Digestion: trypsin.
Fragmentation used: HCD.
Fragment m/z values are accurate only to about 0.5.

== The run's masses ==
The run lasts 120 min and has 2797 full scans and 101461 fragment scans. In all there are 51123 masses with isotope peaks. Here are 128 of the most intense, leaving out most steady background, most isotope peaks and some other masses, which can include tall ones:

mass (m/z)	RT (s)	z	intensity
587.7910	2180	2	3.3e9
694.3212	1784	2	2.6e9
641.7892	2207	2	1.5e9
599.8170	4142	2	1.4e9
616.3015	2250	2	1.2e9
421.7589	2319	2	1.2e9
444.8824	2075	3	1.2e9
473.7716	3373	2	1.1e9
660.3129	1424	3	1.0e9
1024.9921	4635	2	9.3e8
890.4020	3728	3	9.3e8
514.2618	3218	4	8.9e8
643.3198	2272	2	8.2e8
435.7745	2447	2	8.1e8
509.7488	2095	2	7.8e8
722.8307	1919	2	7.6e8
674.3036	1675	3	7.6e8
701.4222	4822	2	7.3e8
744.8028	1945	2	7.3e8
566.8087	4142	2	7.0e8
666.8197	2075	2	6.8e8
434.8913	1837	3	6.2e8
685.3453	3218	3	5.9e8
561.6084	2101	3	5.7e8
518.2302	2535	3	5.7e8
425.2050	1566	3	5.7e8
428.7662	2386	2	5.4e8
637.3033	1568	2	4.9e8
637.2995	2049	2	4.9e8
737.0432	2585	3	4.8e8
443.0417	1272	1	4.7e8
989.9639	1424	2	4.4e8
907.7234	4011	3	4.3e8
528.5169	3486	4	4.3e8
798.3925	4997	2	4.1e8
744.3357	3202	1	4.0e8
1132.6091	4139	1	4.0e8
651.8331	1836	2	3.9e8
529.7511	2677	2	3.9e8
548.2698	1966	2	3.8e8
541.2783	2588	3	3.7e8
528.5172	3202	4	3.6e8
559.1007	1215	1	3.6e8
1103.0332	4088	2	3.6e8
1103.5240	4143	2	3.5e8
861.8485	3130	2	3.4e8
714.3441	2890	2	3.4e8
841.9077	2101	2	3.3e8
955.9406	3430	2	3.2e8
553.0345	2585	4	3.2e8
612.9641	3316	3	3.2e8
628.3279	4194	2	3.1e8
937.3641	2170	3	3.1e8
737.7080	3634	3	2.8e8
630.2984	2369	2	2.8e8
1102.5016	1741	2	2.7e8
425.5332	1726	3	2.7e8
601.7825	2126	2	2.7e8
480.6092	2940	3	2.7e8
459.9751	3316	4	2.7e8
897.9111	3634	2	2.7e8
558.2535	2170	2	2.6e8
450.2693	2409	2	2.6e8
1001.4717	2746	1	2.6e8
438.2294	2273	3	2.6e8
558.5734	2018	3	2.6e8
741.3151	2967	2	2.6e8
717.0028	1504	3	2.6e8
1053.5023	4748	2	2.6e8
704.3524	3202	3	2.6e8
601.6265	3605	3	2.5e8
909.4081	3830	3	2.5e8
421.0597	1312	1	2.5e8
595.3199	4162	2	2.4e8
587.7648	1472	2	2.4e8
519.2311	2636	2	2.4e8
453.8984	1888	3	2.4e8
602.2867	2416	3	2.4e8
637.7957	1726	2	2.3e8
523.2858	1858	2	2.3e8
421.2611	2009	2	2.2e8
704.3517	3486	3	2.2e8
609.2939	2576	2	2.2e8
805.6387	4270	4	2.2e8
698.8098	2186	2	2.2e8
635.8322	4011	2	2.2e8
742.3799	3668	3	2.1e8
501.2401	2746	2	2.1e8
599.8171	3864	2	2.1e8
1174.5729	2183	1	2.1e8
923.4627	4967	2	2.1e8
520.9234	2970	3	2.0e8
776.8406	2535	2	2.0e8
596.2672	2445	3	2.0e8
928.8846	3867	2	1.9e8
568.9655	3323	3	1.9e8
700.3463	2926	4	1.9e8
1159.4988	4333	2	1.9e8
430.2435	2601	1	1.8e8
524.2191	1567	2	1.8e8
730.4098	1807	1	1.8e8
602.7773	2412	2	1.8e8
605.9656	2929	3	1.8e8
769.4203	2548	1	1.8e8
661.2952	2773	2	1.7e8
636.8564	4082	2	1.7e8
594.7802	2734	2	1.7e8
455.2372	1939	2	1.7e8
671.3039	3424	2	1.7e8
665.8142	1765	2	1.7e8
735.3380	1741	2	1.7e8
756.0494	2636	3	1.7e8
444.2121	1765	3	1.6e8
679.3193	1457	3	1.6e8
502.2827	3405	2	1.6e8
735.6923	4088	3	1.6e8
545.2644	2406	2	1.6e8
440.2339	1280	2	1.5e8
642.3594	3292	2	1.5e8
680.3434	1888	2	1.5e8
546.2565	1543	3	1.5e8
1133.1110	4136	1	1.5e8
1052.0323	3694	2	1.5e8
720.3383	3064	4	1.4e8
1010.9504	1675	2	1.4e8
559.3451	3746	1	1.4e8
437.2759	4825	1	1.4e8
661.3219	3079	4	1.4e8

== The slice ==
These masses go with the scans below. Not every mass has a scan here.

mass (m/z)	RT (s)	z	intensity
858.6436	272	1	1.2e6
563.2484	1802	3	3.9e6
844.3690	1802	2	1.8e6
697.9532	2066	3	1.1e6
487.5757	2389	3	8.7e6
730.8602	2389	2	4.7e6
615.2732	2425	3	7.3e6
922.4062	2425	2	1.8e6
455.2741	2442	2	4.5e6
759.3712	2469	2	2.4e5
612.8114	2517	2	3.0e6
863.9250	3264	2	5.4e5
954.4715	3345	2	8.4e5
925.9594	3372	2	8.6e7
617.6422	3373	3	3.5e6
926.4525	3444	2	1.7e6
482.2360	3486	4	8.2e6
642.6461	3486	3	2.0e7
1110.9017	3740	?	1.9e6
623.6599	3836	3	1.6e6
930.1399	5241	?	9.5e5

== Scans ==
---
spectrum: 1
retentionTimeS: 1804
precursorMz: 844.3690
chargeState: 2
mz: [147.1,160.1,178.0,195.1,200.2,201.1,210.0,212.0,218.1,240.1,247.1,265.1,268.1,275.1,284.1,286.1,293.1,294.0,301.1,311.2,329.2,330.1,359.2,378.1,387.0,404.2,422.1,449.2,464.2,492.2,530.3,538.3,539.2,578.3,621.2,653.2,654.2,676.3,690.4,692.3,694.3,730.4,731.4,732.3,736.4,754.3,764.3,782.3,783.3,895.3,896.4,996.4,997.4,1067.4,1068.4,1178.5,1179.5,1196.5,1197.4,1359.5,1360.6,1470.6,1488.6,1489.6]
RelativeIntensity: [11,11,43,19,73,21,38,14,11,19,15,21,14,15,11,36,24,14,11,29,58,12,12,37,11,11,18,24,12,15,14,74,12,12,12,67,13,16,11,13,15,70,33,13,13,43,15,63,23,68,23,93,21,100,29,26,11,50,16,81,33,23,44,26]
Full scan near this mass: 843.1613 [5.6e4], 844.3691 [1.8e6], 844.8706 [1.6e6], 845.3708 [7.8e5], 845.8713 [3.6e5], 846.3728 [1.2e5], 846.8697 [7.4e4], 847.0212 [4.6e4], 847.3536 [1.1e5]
Peak labels: 147.1 (y1); 200.2 (b2); 218.1 (y2); 301.1 (a3); 311.2 (b3-H2O); 329.2 (b3); 378.1 (y3); 464.2 (a4); 492.2 (b4); 538.3 (y4); 539.2 (y4 13C); 621.2 (b5); 653.2 (y5); 654.2 (y5 13C); 692.3 (b6); 764.3 (y6-H2O); 782.3 (y6); 783.3 (y6 13C); 895.3 (y7); 896.4 (y7 13C); 996.4 (y8); 997.4 (y8 13C); 1067.4 (y9); 1068.4 (y9 13C); 1178.5 (y10-H2O); 1196.5 (y10); 1197.4 (y10 13C); 1359.5 (y11); 1360.6 (y11 13C); 1470.6 (b12); 1488.6 (y12); 1489.6 (y12 13C)
Sequence: AKEYEATLEDC(+57.02)C(+57.02)AK
Conf.: high, 99%

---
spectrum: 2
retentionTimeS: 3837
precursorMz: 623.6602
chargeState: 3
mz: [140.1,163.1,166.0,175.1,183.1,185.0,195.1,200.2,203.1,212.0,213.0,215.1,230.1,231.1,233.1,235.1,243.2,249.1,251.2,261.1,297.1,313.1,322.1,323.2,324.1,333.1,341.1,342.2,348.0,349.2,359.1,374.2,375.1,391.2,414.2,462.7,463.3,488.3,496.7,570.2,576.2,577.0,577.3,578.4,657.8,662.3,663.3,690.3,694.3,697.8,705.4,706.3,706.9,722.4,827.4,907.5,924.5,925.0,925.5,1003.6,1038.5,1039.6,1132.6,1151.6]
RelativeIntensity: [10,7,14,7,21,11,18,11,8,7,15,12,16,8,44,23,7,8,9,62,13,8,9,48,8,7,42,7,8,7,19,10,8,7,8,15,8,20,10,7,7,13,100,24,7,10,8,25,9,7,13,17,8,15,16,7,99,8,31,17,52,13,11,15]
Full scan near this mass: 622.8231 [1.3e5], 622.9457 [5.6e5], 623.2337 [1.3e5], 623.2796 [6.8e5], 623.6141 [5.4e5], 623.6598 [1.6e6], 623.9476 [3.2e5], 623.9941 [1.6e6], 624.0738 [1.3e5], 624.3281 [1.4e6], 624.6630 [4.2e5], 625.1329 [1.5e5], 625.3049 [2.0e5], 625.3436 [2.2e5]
Peak labels: 175.1 (y1); 203.1 (a2); 213.0 (b2-H2O); 215.1 (y2-NH3); 333.1 (y3); 341.1 (b3-H2O); 359.1 (b3); 414.2 (y7++); 462.7 (y8++); 576.2 (y10++); 577.3 (y5); 578.4 (y5 13C); 657.8 (y11++); 690.3 (y6); 706.3 (y12++); 827.4 (y7); 907.5 (y8-NH3); 924.5 (y8); 1038.5 (y9); 1039.6 (y9 13C); 1151.6 (y10)
Sequence: ETQVPYINPHIPFTGR
Conf.: high, 99%

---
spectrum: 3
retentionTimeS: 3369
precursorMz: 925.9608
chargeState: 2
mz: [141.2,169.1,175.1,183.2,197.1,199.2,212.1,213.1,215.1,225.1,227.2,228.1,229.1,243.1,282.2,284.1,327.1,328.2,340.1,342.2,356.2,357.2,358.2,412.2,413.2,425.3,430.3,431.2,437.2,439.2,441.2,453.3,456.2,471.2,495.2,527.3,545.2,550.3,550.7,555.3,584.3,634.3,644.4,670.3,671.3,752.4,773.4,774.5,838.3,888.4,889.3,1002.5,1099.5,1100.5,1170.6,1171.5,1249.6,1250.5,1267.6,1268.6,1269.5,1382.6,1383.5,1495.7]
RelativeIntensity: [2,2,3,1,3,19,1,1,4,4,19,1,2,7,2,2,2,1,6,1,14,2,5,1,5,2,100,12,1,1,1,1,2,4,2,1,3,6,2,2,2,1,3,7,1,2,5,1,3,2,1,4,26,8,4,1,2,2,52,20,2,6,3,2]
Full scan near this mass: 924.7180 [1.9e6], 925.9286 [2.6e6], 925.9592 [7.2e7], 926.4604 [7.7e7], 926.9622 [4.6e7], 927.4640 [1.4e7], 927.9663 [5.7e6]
Peak labels: 175.1 (y1); 199.2 (a2); 227.2 (b2); 356.2 (b3); 357.2 (b3 13C); 413.2 (y4-NH3); 430.3 (y4); 431.2 (y4 13C); 545.2 (y5); 550.3 (y10++); 584.3 (b5); 644.4 (y6); 773.4 (y7); 774.5 (y7 13C); 888.4 (y8); 889.3 (y8 13C); 1002.5 (y9); 1099.5 (y10); 1100.5 (y10 13C); 1170.6 (y11); 1171.5 (y11 13C); 1267.6 (y12); 1268.6 (y12 13C); 1382.6 (y13); 1383.5 (y13 13C)
Sequence: LLELDPAPNDEVDPGTR
Conf.: high, 99%

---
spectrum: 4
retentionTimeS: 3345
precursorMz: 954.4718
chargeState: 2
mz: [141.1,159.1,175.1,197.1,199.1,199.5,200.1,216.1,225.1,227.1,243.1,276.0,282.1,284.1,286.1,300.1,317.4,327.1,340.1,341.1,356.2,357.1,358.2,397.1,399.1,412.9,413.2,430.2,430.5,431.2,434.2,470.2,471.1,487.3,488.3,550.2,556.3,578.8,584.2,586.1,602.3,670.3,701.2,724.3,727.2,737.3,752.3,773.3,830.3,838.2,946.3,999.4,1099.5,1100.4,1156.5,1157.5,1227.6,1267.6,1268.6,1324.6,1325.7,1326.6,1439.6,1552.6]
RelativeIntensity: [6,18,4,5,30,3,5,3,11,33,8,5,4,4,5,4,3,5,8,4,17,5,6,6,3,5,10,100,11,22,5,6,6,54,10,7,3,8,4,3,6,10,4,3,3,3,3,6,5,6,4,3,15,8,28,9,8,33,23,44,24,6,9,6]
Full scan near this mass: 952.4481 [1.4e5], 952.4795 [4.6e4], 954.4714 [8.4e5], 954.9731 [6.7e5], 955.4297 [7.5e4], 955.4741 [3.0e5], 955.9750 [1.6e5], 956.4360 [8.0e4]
Relative to scan 3, the neutral mass is about 57.02 Da heavier. Shared peaks include that scan's b2, b3, y1 and y4. Shifted by that mass, divided by the ion's charge: that scan's y5 to 602.3, y6 to 701.2, y7 to 830.3, y10 to 1156.5, y10++ to 578.8.
Peak labels: 175.1 (y1); 199.1 (a2); 227.1 (b2); 356.2 (b3); 357.1 (b3 13C); 413.2 (y4-NH3); 430.2 (y4); 556.3 (a5); 578.8 (y10++); 602.3 (y5); 701.2 (y6); 752.3 (b7); 830.3 (y7); 1156.5 (y10); 1157.5 (y10 13C); 1227.6 (y11); 1324.6 (y12); 1325.7 (y12 13C); 1439.6 (y13); 1552.6 (y14)
Sequence: LLELDPAPNDEVD(+57.02)PGTR
Conf.: medium, 70%

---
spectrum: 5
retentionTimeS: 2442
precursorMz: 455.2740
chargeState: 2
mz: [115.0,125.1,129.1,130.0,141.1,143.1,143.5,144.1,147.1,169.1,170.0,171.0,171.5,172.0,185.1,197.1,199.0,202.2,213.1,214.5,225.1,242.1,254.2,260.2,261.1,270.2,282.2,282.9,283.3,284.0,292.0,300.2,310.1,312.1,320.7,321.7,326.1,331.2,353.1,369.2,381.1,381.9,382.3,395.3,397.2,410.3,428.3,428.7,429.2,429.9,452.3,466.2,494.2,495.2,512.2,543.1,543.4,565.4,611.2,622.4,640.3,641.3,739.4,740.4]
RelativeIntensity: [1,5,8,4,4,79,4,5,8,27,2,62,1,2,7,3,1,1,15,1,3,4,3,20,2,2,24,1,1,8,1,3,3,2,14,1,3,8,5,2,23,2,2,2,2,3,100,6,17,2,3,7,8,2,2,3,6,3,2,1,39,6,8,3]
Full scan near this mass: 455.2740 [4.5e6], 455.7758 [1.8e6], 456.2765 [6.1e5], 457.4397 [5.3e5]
Peak labels: 129.1 (y1-H2O); 143.1 (a2); 147.1 (y1); 171.0 (b2); 260.2 (y2); 270.2 (b3); 320.7 (y6++); 331.2 (y3); 410.3 (y4-H2O); 428.3 (y4); 543.4 (y5); 640.3 (y6); 641.3 (y6 13C); 739.4 (y7); 740.4 (y7 13C)
Sequence: AVVPDPALK
Conf.: high, 99%

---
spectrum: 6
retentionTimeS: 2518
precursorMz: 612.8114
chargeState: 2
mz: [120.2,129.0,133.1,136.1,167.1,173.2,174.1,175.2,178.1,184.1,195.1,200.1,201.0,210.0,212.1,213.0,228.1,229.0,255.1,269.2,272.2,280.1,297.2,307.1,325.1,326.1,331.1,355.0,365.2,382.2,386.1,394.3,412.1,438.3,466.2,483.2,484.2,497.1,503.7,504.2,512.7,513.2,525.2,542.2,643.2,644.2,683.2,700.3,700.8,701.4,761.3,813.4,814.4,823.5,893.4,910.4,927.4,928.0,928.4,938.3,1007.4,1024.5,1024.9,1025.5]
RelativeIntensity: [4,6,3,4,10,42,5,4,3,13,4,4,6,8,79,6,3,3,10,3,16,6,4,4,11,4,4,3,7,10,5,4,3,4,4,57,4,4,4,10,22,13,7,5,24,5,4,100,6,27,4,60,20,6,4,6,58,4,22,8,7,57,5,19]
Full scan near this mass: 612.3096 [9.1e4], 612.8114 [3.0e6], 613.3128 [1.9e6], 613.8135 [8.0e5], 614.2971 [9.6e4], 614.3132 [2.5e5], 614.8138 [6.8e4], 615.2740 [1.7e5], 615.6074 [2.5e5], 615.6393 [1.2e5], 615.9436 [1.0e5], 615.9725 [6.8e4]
Peak labels: 173.2 (a2); 175.2 (y1); 184.1 (b2-NH3); 201.0 (b2); 255.1 (y2-NH3); 272.2 (y2); 280.1 (b3-H2O); 386.1 (y3); 394.3 (b4-H2O); 466.2 (y4-NH3); 483.2 (y4); 484.2 (y4 13C); 512.7 (y9++); 525.2 (b5); 643.2 (y5); 644.2 (y5 13C); 683.2 (y6-NH3); 700.3 (y6); 813.4 (y7); 814.4 (y7 13C); 910.4 (y8-NH3); 927.4 (y8); 1007.4 (y9-NH3); 1024.5 (y9)
Sequence: SLPNLGC(+57.02)PNPR
Conf.: high, 99%

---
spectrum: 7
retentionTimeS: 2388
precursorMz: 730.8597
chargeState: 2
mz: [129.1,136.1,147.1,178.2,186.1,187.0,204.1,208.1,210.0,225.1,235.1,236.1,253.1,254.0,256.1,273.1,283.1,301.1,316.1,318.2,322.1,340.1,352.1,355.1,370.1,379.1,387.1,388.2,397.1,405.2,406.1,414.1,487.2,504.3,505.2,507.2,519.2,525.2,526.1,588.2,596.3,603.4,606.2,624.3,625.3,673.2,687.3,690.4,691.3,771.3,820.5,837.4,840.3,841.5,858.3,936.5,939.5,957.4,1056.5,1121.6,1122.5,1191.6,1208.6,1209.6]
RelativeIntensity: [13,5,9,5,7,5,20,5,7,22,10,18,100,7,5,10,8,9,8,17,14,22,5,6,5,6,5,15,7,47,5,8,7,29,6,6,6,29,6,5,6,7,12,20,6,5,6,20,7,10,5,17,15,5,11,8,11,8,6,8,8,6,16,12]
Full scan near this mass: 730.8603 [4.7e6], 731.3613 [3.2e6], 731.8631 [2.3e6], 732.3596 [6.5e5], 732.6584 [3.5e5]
Peak labels: 129.1 (y1-H2O); 147.1 (y1); 186.1 (y2-H2O); 204.1 (y2); 225.1 (a2); 235.1 (b2-H2O); 236.1 (b2-NH3); 253.1 (b2); 301.1 (y3-NH3); 318.2 (y3); 322.1 (b3-H2O); 340.1 (b3); 379.1 (b4-H2O); 387.1 (y4-H2O); 388.2 (y4-NH3); 397.1 (b4); 405.2 (y4); 406.1 (y4 13C); 487.2 (y5-NH3); 504.3 (y5); 505.2 (y5 13C); 507.2 (b5-H2O); 525.2 (b5); 526.1 (b5 13C); 596.3 (a6); 603.4 (y6); 606.2 (b6-H2O); 624.3 (b6); 625.3 (b6 13C); 690.4 (y7); 691.3 (y7 13C); 771.3 (b7); 820.5 (y8-NH3); 837.4 (y8); 840.3 (b8-H2O); 858.3 (b8); 936.5 (y9); 939.5 (b9-H2O); 957.4 (b9); 1056.5 (b10); 1121.6 (y11); 1191.6 (y12-NH3); 1208.6 (y12); 1209.6 (y12 13C)
Sequence: DHSGQVFSVVSNGK
Conf.: high, 99%

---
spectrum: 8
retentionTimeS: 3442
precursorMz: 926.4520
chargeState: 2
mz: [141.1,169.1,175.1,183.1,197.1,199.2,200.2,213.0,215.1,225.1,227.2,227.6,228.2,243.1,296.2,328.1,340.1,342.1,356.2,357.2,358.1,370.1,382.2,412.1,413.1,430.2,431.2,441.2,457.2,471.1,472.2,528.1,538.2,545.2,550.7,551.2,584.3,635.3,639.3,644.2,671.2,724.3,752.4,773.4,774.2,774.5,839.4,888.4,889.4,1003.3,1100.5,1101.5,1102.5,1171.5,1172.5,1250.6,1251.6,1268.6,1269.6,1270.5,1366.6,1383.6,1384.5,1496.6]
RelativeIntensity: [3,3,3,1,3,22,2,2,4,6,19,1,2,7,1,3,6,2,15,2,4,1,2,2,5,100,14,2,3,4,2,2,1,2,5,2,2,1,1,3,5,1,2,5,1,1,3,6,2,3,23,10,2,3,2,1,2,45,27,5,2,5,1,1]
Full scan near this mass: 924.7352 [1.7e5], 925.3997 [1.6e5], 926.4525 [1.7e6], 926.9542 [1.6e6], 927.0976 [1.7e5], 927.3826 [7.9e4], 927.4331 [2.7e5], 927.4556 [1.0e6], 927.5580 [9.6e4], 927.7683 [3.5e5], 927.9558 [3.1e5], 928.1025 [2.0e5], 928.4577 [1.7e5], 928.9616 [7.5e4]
Compared with scan 3, this peptide measures about 0.98 Da heavier. Recurring here: that scan's b5, y1, y4, y5, y6, y7, y8 and y10++.
Peak labels: 175.1 (y1); 199.2 (a2); 227.2 (b2); 328.1 (a3); 356.2 (b3); 357.2 (b3 13C); 413.1 (y4-NH3); 430.2 (y4); 431.2 (y4 13C); 441.2 (a4); 545.2 (y5); 550.7 (y10++); 584.3 (b5); 644.2 (y6); 752.4 (b7); 773.4 (y7); 888.4 (y8); 889.4 (y8 13C); 1003.3 (y9); 1100.5 (y10); 1101.5 (y10 13C); 1171.5 (y11); 1172.5 (y11 13C); 1250.6 (y12-H2O); 1268.6 (y12); 1269.6 (y12 13C); 1366.6 (y13-NH3); 1383.6 (y13); 1384.5 (y13 13C)
Sequence: LLELDPAPN(+0.98)DEVDPGTR
Conf.: high, 98%

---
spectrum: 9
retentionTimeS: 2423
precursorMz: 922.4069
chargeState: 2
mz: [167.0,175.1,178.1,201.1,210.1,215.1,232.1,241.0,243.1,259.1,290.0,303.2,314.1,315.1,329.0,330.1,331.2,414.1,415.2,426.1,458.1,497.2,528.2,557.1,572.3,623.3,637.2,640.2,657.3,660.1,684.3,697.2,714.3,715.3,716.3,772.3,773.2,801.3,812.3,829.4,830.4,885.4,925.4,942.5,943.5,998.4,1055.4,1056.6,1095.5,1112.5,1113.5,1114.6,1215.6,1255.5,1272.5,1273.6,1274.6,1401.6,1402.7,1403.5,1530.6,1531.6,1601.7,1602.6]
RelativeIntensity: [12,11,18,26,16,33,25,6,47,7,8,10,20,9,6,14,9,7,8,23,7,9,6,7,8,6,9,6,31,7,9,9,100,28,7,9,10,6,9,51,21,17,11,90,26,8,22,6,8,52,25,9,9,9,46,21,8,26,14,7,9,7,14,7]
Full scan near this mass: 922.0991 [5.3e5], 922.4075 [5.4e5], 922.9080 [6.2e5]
Peak labels: 175.1 (y1); 215.1 (y2-NH3); 232.1 (y2); 528.2 (y10++); 640.2 (y6-NH3); 657.3 (y6); 772.3 (y7); 773.2 (y14++); 885.4 (y8); 998.4 (y9); 1055.4 (y10); 1056.6 (y10 13C); 1215.6 (y11)
Sequence: GLEAEEC(+57.02)GILDGC(+57.02)AHGR
Conf.: fairly high, 90%

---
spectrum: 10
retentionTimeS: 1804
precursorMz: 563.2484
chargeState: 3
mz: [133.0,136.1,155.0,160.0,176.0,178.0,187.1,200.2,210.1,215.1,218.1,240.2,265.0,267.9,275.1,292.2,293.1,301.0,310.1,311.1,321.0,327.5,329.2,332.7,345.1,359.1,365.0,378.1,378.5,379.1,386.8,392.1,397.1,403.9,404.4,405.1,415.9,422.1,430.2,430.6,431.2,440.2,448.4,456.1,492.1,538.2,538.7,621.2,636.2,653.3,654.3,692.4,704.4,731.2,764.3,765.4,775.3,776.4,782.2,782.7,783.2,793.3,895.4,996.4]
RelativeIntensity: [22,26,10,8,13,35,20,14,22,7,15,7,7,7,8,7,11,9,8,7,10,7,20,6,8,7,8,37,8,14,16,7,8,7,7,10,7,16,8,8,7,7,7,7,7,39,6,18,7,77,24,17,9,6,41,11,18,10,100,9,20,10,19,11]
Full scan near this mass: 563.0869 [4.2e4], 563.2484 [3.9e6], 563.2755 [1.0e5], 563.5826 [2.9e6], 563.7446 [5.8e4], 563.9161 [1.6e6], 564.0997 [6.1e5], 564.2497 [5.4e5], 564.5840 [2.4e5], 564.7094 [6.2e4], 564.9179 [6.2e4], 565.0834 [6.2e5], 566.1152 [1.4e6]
Same neutral mass as scan 1, at another charge and at about the same time. The peaks in common include that scan's b6, y2, y3, y4, y5, y6, y7 and y8.
Peak labels: 136.1 (imm(Y)); 200.2 (b2); 218.1 (y2); 329.2 (b3); 378.1 (y3); 448.4 (y7++); 492.1 (b4); 538.2 (y4); 621.2 (b5); 636.2 (y5-NH3); 653.3 (y5); 654.3 (y5 13C); 692.4 (b6); 764.3 (y6-H2O); 765.4 (y6-H2O 13C); 775.3 (b7-H2O); 776.4 (b7-H2O 13C); 782.2 (y6); 793.3 (b7); 895.4 (y7); 996.4 (y8)
Sequence: AKEYEATLEDC(+57.02)C(+57.02)AK
Conf.: high, 99%

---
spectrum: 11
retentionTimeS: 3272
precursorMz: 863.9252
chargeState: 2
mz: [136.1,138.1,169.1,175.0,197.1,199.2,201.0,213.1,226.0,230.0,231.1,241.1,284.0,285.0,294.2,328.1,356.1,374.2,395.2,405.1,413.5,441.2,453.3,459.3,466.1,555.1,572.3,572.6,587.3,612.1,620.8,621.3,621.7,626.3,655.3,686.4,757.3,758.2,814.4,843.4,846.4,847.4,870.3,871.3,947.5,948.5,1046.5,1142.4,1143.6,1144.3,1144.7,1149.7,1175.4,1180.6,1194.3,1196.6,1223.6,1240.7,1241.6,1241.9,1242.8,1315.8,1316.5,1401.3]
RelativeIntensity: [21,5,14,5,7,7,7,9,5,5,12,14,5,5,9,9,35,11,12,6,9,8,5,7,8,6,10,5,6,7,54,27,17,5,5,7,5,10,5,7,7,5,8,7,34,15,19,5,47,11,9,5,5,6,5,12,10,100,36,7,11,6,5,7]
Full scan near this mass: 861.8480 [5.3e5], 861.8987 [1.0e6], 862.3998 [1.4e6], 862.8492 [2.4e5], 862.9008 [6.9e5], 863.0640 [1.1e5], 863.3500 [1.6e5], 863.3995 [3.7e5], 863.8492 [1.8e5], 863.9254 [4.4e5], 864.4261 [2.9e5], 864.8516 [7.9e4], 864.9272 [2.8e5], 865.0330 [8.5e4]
Peak labels: 175.0 (y1); 231.1 (a2); 241.1 (b2-H2O); 328.1 (y3-NH3); 356.1 (b3-H2O); 374.2 (b3); 441.2 (y4-H2O); 459.3 (y4); 572.3 (y10++); 587.3 (y5); 620.8 (y11++); 686.4 (y6); 846.4 (y7); 947.5 (y8); 948.5 (y8 13C); 1046.5 (y9); 1143.6 (y10); 1223.6 (y11-NH3); 1240.7 (y11); 1241.6 (y11 13C)
Sequence: EEDIPPVTC(+57.02)VQNGLR
Conf.: high, 99%

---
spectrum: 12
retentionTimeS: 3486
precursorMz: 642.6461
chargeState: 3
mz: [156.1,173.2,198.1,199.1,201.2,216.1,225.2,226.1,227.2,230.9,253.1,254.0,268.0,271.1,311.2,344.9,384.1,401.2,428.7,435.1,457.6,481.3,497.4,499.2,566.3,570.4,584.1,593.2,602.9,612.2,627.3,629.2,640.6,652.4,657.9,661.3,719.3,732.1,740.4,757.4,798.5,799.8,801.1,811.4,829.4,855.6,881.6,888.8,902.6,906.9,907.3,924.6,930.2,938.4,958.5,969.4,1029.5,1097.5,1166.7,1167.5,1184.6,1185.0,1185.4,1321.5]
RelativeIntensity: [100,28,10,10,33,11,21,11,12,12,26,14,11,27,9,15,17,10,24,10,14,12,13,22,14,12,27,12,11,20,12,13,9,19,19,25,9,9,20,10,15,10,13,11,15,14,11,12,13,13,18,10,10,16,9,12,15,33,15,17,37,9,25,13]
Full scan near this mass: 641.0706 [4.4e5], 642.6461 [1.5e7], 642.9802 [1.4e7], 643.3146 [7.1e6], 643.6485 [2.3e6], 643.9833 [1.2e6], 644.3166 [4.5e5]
Peak labels: 156.1 (y1); 173.2 (a2); 201.2 (b2); 253.1 (y2-H2O); 271.1 (y2); 311.2 (b3-H2O); 384.1 (y3); 499.2 (y4); 612.2 (y5); 657.9 (b11++); 661.3 (y11++); 740.4 (y6); 799.8 (y13++); 811.4 (b7-H2O); 829.4 (b7); 906.9 (y15++); 1097.5 (y9); 1167.5 (y10-NH3); 1184.6 (y10); 1321.5 (y11)
Sequence: LSQEFHSLEDKLDLDH
Conf.: high, 99%

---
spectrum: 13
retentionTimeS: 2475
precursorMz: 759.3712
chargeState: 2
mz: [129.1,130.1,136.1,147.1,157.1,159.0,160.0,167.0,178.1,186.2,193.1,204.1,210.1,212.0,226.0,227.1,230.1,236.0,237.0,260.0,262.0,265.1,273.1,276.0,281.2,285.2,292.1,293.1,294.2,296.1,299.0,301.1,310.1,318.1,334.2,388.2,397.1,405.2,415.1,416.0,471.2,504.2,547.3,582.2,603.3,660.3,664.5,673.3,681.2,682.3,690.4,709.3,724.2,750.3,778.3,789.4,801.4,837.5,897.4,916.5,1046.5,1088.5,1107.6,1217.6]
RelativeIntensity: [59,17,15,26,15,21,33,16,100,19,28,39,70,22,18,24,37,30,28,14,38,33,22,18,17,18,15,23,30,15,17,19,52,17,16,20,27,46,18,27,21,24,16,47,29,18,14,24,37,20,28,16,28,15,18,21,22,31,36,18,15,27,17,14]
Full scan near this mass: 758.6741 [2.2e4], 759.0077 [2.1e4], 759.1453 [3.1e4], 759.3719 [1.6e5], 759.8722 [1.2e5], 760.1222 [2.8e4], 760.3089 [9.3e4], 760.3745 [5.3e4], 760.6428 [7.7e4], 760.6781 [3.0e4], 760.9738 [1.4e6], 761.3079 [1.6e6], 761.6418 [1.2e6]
Peak labels: 129.1 (y1-H2O); 147.1 (y1); 186.2 (y2-H2O); 204.1 (y2); 292.1 (b2-H2O); 301.1 (y3-NH3); 310.1 (b2); 318.1 (y3); 388.2 (y4-NH3); 397.1 (b3); 405.2 (y4); 504.2 (y5); 582.2 (b5); 603.3 (y6); 673.3 (y7-NH3 or y13++); 681.2 (b6); 682.3 (b6 13C); 690.4 (y7); 750.3 (prec-H2O++); 837.5 (y8); 897.4 (b8-H2O)
Sequence: (+57.02)-DHSGQVFSVVSNGK
Conf.: very low, 35%
Close rivals: D(+57.02)HSGQVFSVVSNGK (very low, 20%); DH(+57.02)SGQVFSVVSNGK (very low, 20%)

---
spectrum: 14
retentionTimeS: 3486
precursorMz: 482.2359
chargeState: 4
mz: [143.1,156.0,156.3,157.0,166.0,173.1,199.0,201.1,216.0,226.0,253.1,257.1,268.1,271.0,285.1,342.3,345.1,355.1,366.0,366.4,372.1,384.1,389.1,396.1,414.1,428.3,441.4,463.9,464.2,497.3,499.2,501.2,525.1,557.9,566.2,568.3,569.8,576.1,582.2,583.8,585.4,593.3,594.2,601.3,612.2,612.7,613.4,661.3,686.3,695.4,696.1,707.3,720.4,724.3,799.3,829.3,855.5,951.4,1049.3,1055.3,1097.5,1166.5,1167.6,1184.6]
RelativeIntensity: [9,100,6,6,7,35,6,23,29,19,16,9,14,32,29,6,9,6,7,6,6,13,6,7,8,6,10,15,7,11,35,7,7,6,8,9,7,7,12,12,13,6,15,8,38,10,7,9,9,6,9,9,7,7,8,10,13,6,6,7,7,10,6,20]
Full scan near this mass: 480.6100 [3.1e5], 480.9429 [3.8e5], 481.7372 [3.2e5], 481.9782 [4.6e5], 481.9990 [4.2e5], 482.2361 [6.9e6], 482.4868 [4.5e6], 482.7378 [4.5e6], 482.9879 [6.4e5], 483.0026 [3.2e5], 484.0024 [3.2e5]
Same neutral mass as scan 12, at another charge and at about the same time. Recurring here: that scan's y2, y3, y4, y5, y9, y10, y11++ and y13++.
Peak labels: 156.0 (y1); 173.1 (a2); 201.1 (b2); 253.1 (y2-H2O); 271.0 (y2); 384.1 (y3); 428.3 (y7++); 441.4 (y11+++); 499.2 (y4); 583.8 (y10-H2O++); 593.3 (y10++); 594.2 (y5-H2O or b10++); 612.2 (y5); 661.3 (y11++); 724.3 (b6-H2O); 799.3 (y13++); 829.3 (b7); 1097.5 (y9); 1166.5 (y10-H2O); 1167.6 (y10-H2O 13C); 1184.6 (y10)
Sequence: LSQEFHSLEDKLDLDH
Conf.: high, 99%

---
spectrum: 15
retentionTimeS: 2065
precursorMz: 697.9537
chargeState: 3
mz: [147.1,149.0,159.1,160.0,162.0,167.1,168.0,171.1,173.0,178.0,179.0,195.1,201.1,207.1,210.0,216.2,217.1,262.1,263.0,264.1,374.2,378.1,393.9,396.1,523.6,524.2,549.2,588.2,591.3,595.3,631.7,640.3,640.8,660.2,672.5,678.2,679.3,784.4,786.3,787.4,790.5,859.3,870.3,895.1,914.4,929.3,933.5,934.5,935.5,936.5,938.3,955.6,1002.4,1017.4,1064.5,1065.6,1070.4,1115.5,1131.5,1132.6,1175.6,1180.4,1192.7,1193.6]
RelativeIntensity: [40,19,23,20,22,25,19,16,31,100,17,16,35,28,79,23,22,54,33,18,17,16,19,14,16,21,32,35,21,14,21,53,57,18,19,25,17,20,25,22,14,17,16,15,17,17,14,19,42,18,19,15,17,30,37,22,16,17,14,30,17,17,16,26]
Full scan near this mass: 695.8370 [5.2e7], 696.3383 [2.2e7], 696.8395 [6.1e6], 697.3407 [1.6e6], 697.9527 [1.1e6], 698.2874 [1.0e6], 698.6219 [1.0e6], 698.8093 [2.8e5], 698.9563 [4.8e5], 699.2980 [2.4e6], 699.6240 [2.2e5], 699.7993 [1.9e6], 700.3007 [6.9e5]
Peak labels: 147.1 (y1); 159.1 (imm(W)); 207.1 (a2); 378.1 (y3); 549.2 (y5); 660.2 (y6-H2O); 678.2 (y6); 786.3 (y13++); 938.3 (b15++ or y8-NH3); 1070.4 (y9)
Sequence: FSTWDRDNDNYEGNC(+57.02)AK
Conf.: fairly high, 90%

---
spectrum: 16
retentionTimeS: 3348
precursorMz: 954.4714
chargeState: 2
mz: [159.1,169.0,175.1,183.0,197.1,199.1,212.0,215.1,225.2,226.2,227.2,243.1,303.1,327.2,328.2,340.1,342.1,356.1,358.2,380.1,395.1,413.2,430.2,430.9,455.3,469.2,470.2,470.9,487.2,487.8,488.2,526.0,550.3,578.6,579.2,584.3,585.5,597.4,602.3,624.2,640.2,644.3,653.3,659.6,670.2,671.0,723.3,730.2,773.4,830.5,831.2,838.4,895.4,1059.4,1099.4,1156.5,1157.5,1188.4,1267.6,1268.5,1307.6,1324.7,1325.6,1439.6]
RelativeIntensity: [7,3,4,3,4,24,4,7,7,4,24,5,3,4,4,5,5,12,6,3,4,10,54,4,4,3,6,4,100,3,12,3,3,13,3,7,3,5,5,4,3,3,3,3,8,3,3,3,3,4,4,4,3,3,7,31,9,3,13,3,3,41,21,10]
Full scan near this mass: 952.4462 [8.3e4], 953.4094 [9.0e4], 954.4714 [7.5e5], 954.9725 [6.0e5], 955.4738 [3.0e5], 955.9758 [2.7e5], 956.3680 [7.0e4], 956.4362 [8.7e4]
Relative to scan 3, the neutral mass is about 57.02 Da heavier. Recurring here: scan 3's b2, b3, b5, y1 and y4. Moved by the same mass, divided by the ion's charge: scan 3's y5 to 602.3, y7 to 830.5, y9 to 1059.4, y10 to 1156.5, y10++ to 578.6.
Peak labels: 175.1 (y1); 199.1 (a2); 227.2 (b2); 328.2 (a3); 356.1 (b3); 413.2 (y4-NH3); 430.2 (y4); 469.2 (b4); 578.6 (y10++); 584.3 (b5); 585.5 (b5 13C); 602.3 (y5); 653.3 (a6); 830.5 (y7); 1059.4 (y9); 1156.5 (y10); 1157.5 (y10 13C); 1307.6 (y12-NH3); 1324.7 (y12); 1325.6 (y12 13C); 1439.6 (y13)
Sequence: LLELDPAPNDEVD(+57.02)PGTR
Conf.: low, 50%
Close rivals: LLELDPAPND(+57.02)EVDPGTR (very low, 10%); LLELDPAPNDE(+57.02)VDPGTR (very low, 10%)

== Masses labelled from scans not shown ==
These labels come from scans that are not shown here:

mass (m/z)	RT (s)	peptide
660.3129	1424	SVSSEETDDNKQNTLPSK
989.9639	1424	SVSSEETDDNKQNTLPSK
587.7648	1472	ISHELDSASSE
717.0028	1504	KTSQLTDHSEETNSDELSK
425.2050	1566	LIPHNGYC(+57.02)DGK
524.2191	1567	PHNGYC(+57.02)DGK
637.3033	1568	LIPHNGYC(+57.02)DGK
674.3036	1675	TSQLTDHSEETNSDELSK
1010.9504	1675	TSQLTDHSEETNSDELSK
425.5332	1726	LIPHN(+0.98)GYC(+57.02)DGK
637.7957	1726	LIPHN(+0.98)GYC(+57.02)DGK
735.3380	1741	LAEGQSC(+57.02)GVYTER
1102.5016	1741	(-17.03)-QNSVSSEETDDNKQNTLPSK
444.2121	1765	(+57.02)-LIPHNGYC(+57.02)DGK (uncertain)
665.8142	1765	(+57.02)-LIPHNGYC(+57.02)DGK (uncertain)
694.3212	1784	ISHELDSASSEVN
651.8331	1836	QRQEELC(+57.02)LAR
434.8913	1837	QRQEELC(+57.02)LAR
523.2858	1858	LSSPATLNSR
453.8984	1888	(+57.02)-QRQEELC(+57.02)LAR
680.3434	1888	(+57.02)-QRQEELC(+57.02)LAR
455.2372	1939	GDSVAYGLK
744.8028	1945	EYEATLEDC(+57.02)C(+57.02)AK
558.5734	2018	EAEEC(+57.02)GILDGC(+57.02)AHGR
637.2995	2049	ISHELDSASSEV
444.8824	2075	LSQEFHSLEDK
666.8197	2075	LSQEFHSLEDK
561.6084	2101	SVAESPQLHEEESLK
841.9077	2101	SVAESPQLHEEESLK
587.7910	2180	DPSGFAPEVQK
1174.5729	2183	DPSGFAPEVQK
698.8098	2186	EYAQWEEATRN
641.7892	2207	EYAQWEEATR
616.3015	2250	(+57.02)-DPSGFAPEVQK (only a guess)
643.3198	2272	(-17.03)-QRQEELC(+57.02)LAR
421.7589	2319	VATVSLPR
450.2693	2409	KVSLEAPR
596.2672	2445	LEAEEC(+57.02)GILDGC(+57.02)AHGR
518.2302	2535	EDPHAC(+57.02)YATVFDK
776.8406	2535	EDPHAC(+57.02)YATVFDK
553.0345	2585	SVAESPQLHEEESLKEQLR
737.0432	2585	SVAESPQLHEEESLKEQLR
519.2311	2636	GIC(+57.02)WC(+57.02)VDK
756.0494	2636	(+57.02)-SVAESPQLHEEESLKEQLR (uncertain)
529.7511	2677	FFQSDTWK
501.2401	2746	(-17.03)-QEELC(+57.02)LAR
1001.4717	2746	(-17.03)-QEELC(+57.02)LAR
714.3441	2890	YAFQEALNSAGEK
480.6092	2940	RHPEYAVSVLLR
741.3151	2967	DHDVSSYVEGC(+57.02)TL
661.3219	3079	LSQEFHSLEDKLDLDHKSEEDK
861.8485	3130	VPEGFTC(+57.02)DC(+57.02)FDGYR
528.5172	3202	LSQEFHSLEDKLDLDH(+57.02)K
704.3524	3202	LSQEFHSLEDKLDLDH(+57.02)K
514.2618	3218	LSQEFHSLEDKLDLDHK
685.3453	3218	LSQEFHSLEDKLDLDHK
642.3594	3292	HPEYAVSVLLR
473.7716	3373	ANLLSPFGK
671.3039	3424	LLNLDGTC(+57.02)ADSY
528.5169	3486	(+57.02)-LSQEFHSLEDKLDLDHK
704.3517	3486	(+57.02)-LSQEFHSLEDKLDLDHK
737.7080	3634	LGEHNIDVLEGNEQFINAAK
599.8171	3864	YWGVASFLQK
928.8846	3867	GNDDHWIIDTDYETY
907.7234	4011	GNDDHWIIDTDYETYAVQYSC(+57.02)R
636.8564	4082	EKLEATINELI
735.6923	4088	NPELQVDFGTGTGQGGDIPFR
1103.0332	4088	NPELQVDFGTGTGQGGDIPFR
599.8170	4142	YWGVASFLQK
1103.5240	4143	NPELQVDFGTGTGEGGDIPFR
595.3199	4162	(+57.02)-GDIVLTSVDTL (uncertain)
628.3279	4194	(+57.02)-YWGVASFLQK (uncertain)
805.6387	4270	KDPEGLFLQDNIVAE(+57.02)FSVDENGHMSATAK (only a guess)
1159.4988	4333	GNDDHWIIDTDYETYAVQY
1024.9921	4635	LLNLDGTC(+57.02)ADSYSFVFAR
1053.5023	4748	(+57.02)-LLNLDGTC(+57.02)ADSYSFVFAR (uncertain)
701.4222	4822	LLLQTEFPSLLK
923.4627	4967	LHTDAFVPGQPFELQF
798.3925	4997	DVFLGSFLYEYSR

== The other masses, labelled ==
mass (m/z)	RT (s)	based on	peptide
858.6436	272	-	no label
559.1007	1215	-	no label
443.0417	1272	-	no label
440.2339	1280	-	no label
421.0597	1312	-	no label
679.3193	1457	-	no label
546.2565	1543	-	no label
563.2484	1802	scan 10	AKEYEATLEDC(+57.02)C(+57.02)AK
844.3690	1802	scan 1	AKEYEATLEDC(+57.02)C(+57.02)AK
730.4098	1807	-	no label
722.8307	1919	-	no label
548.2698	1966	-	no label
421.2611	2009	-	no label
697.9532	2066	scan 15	FSTWDRDNDNYEGNC(+57.02)AK
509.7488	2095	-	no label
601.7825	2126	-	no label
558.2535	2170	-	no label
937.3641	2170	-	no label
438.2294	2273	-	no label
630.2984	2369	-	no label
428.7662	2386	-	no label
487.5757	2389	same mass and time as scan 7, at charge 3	DHSGQVFSVVSNGK
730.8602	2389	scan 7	DHSGQVFSVVSNGK
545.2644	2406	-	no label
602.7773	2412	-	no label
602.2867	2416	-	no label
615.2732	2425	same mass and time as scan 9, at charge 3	GLEAEEC(+57.02)GILDGC(+57.02)AHGR
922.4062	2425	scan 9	GLEAEEC(+57.02)GILDGC(+57.02)AHGR
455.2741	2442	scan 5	AVVPDPALK
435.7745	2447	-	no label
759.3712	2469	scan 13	(+57.02)-DHSGQVFSVVSNGK (only a guess)
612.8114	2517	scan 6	SLPNLGC(+57.02)PNPR
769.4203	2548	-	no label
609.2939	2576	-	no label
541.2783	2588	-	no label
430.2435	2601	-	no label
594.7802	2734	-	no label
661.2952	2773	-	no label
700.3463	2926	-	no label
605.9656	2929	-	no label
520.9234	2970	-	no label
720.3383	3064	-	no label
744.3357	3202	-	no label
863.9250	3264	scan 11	EEDIPPVTC(+57.02)VQNGLR
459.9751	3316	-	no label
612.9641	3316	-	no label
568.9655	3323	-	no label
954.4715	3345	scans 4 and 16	LLELDPAPNDEVD(+57.02)PGTR (uncertain)
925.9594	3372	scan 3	LLELDPAPNDEVDPGTR
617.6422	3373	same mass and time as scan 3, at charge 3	LLELDPAPNDEVDPGTR
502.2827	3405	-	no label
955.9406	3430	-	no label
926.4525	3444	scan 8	LLELDPAPN(+0.98)DEVDPGTR
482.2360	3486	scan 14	LSQEFHSLEDKLDLDH
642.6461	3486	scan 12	LSQEFHSLEDKLDLDH
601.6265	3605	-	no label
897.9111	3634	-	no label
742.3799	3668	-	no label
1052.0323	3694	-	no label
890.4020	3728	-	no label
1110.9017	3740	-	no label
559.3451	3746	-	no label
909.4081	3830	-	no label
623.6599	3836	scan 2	ETQVPYINPHIPFTGR
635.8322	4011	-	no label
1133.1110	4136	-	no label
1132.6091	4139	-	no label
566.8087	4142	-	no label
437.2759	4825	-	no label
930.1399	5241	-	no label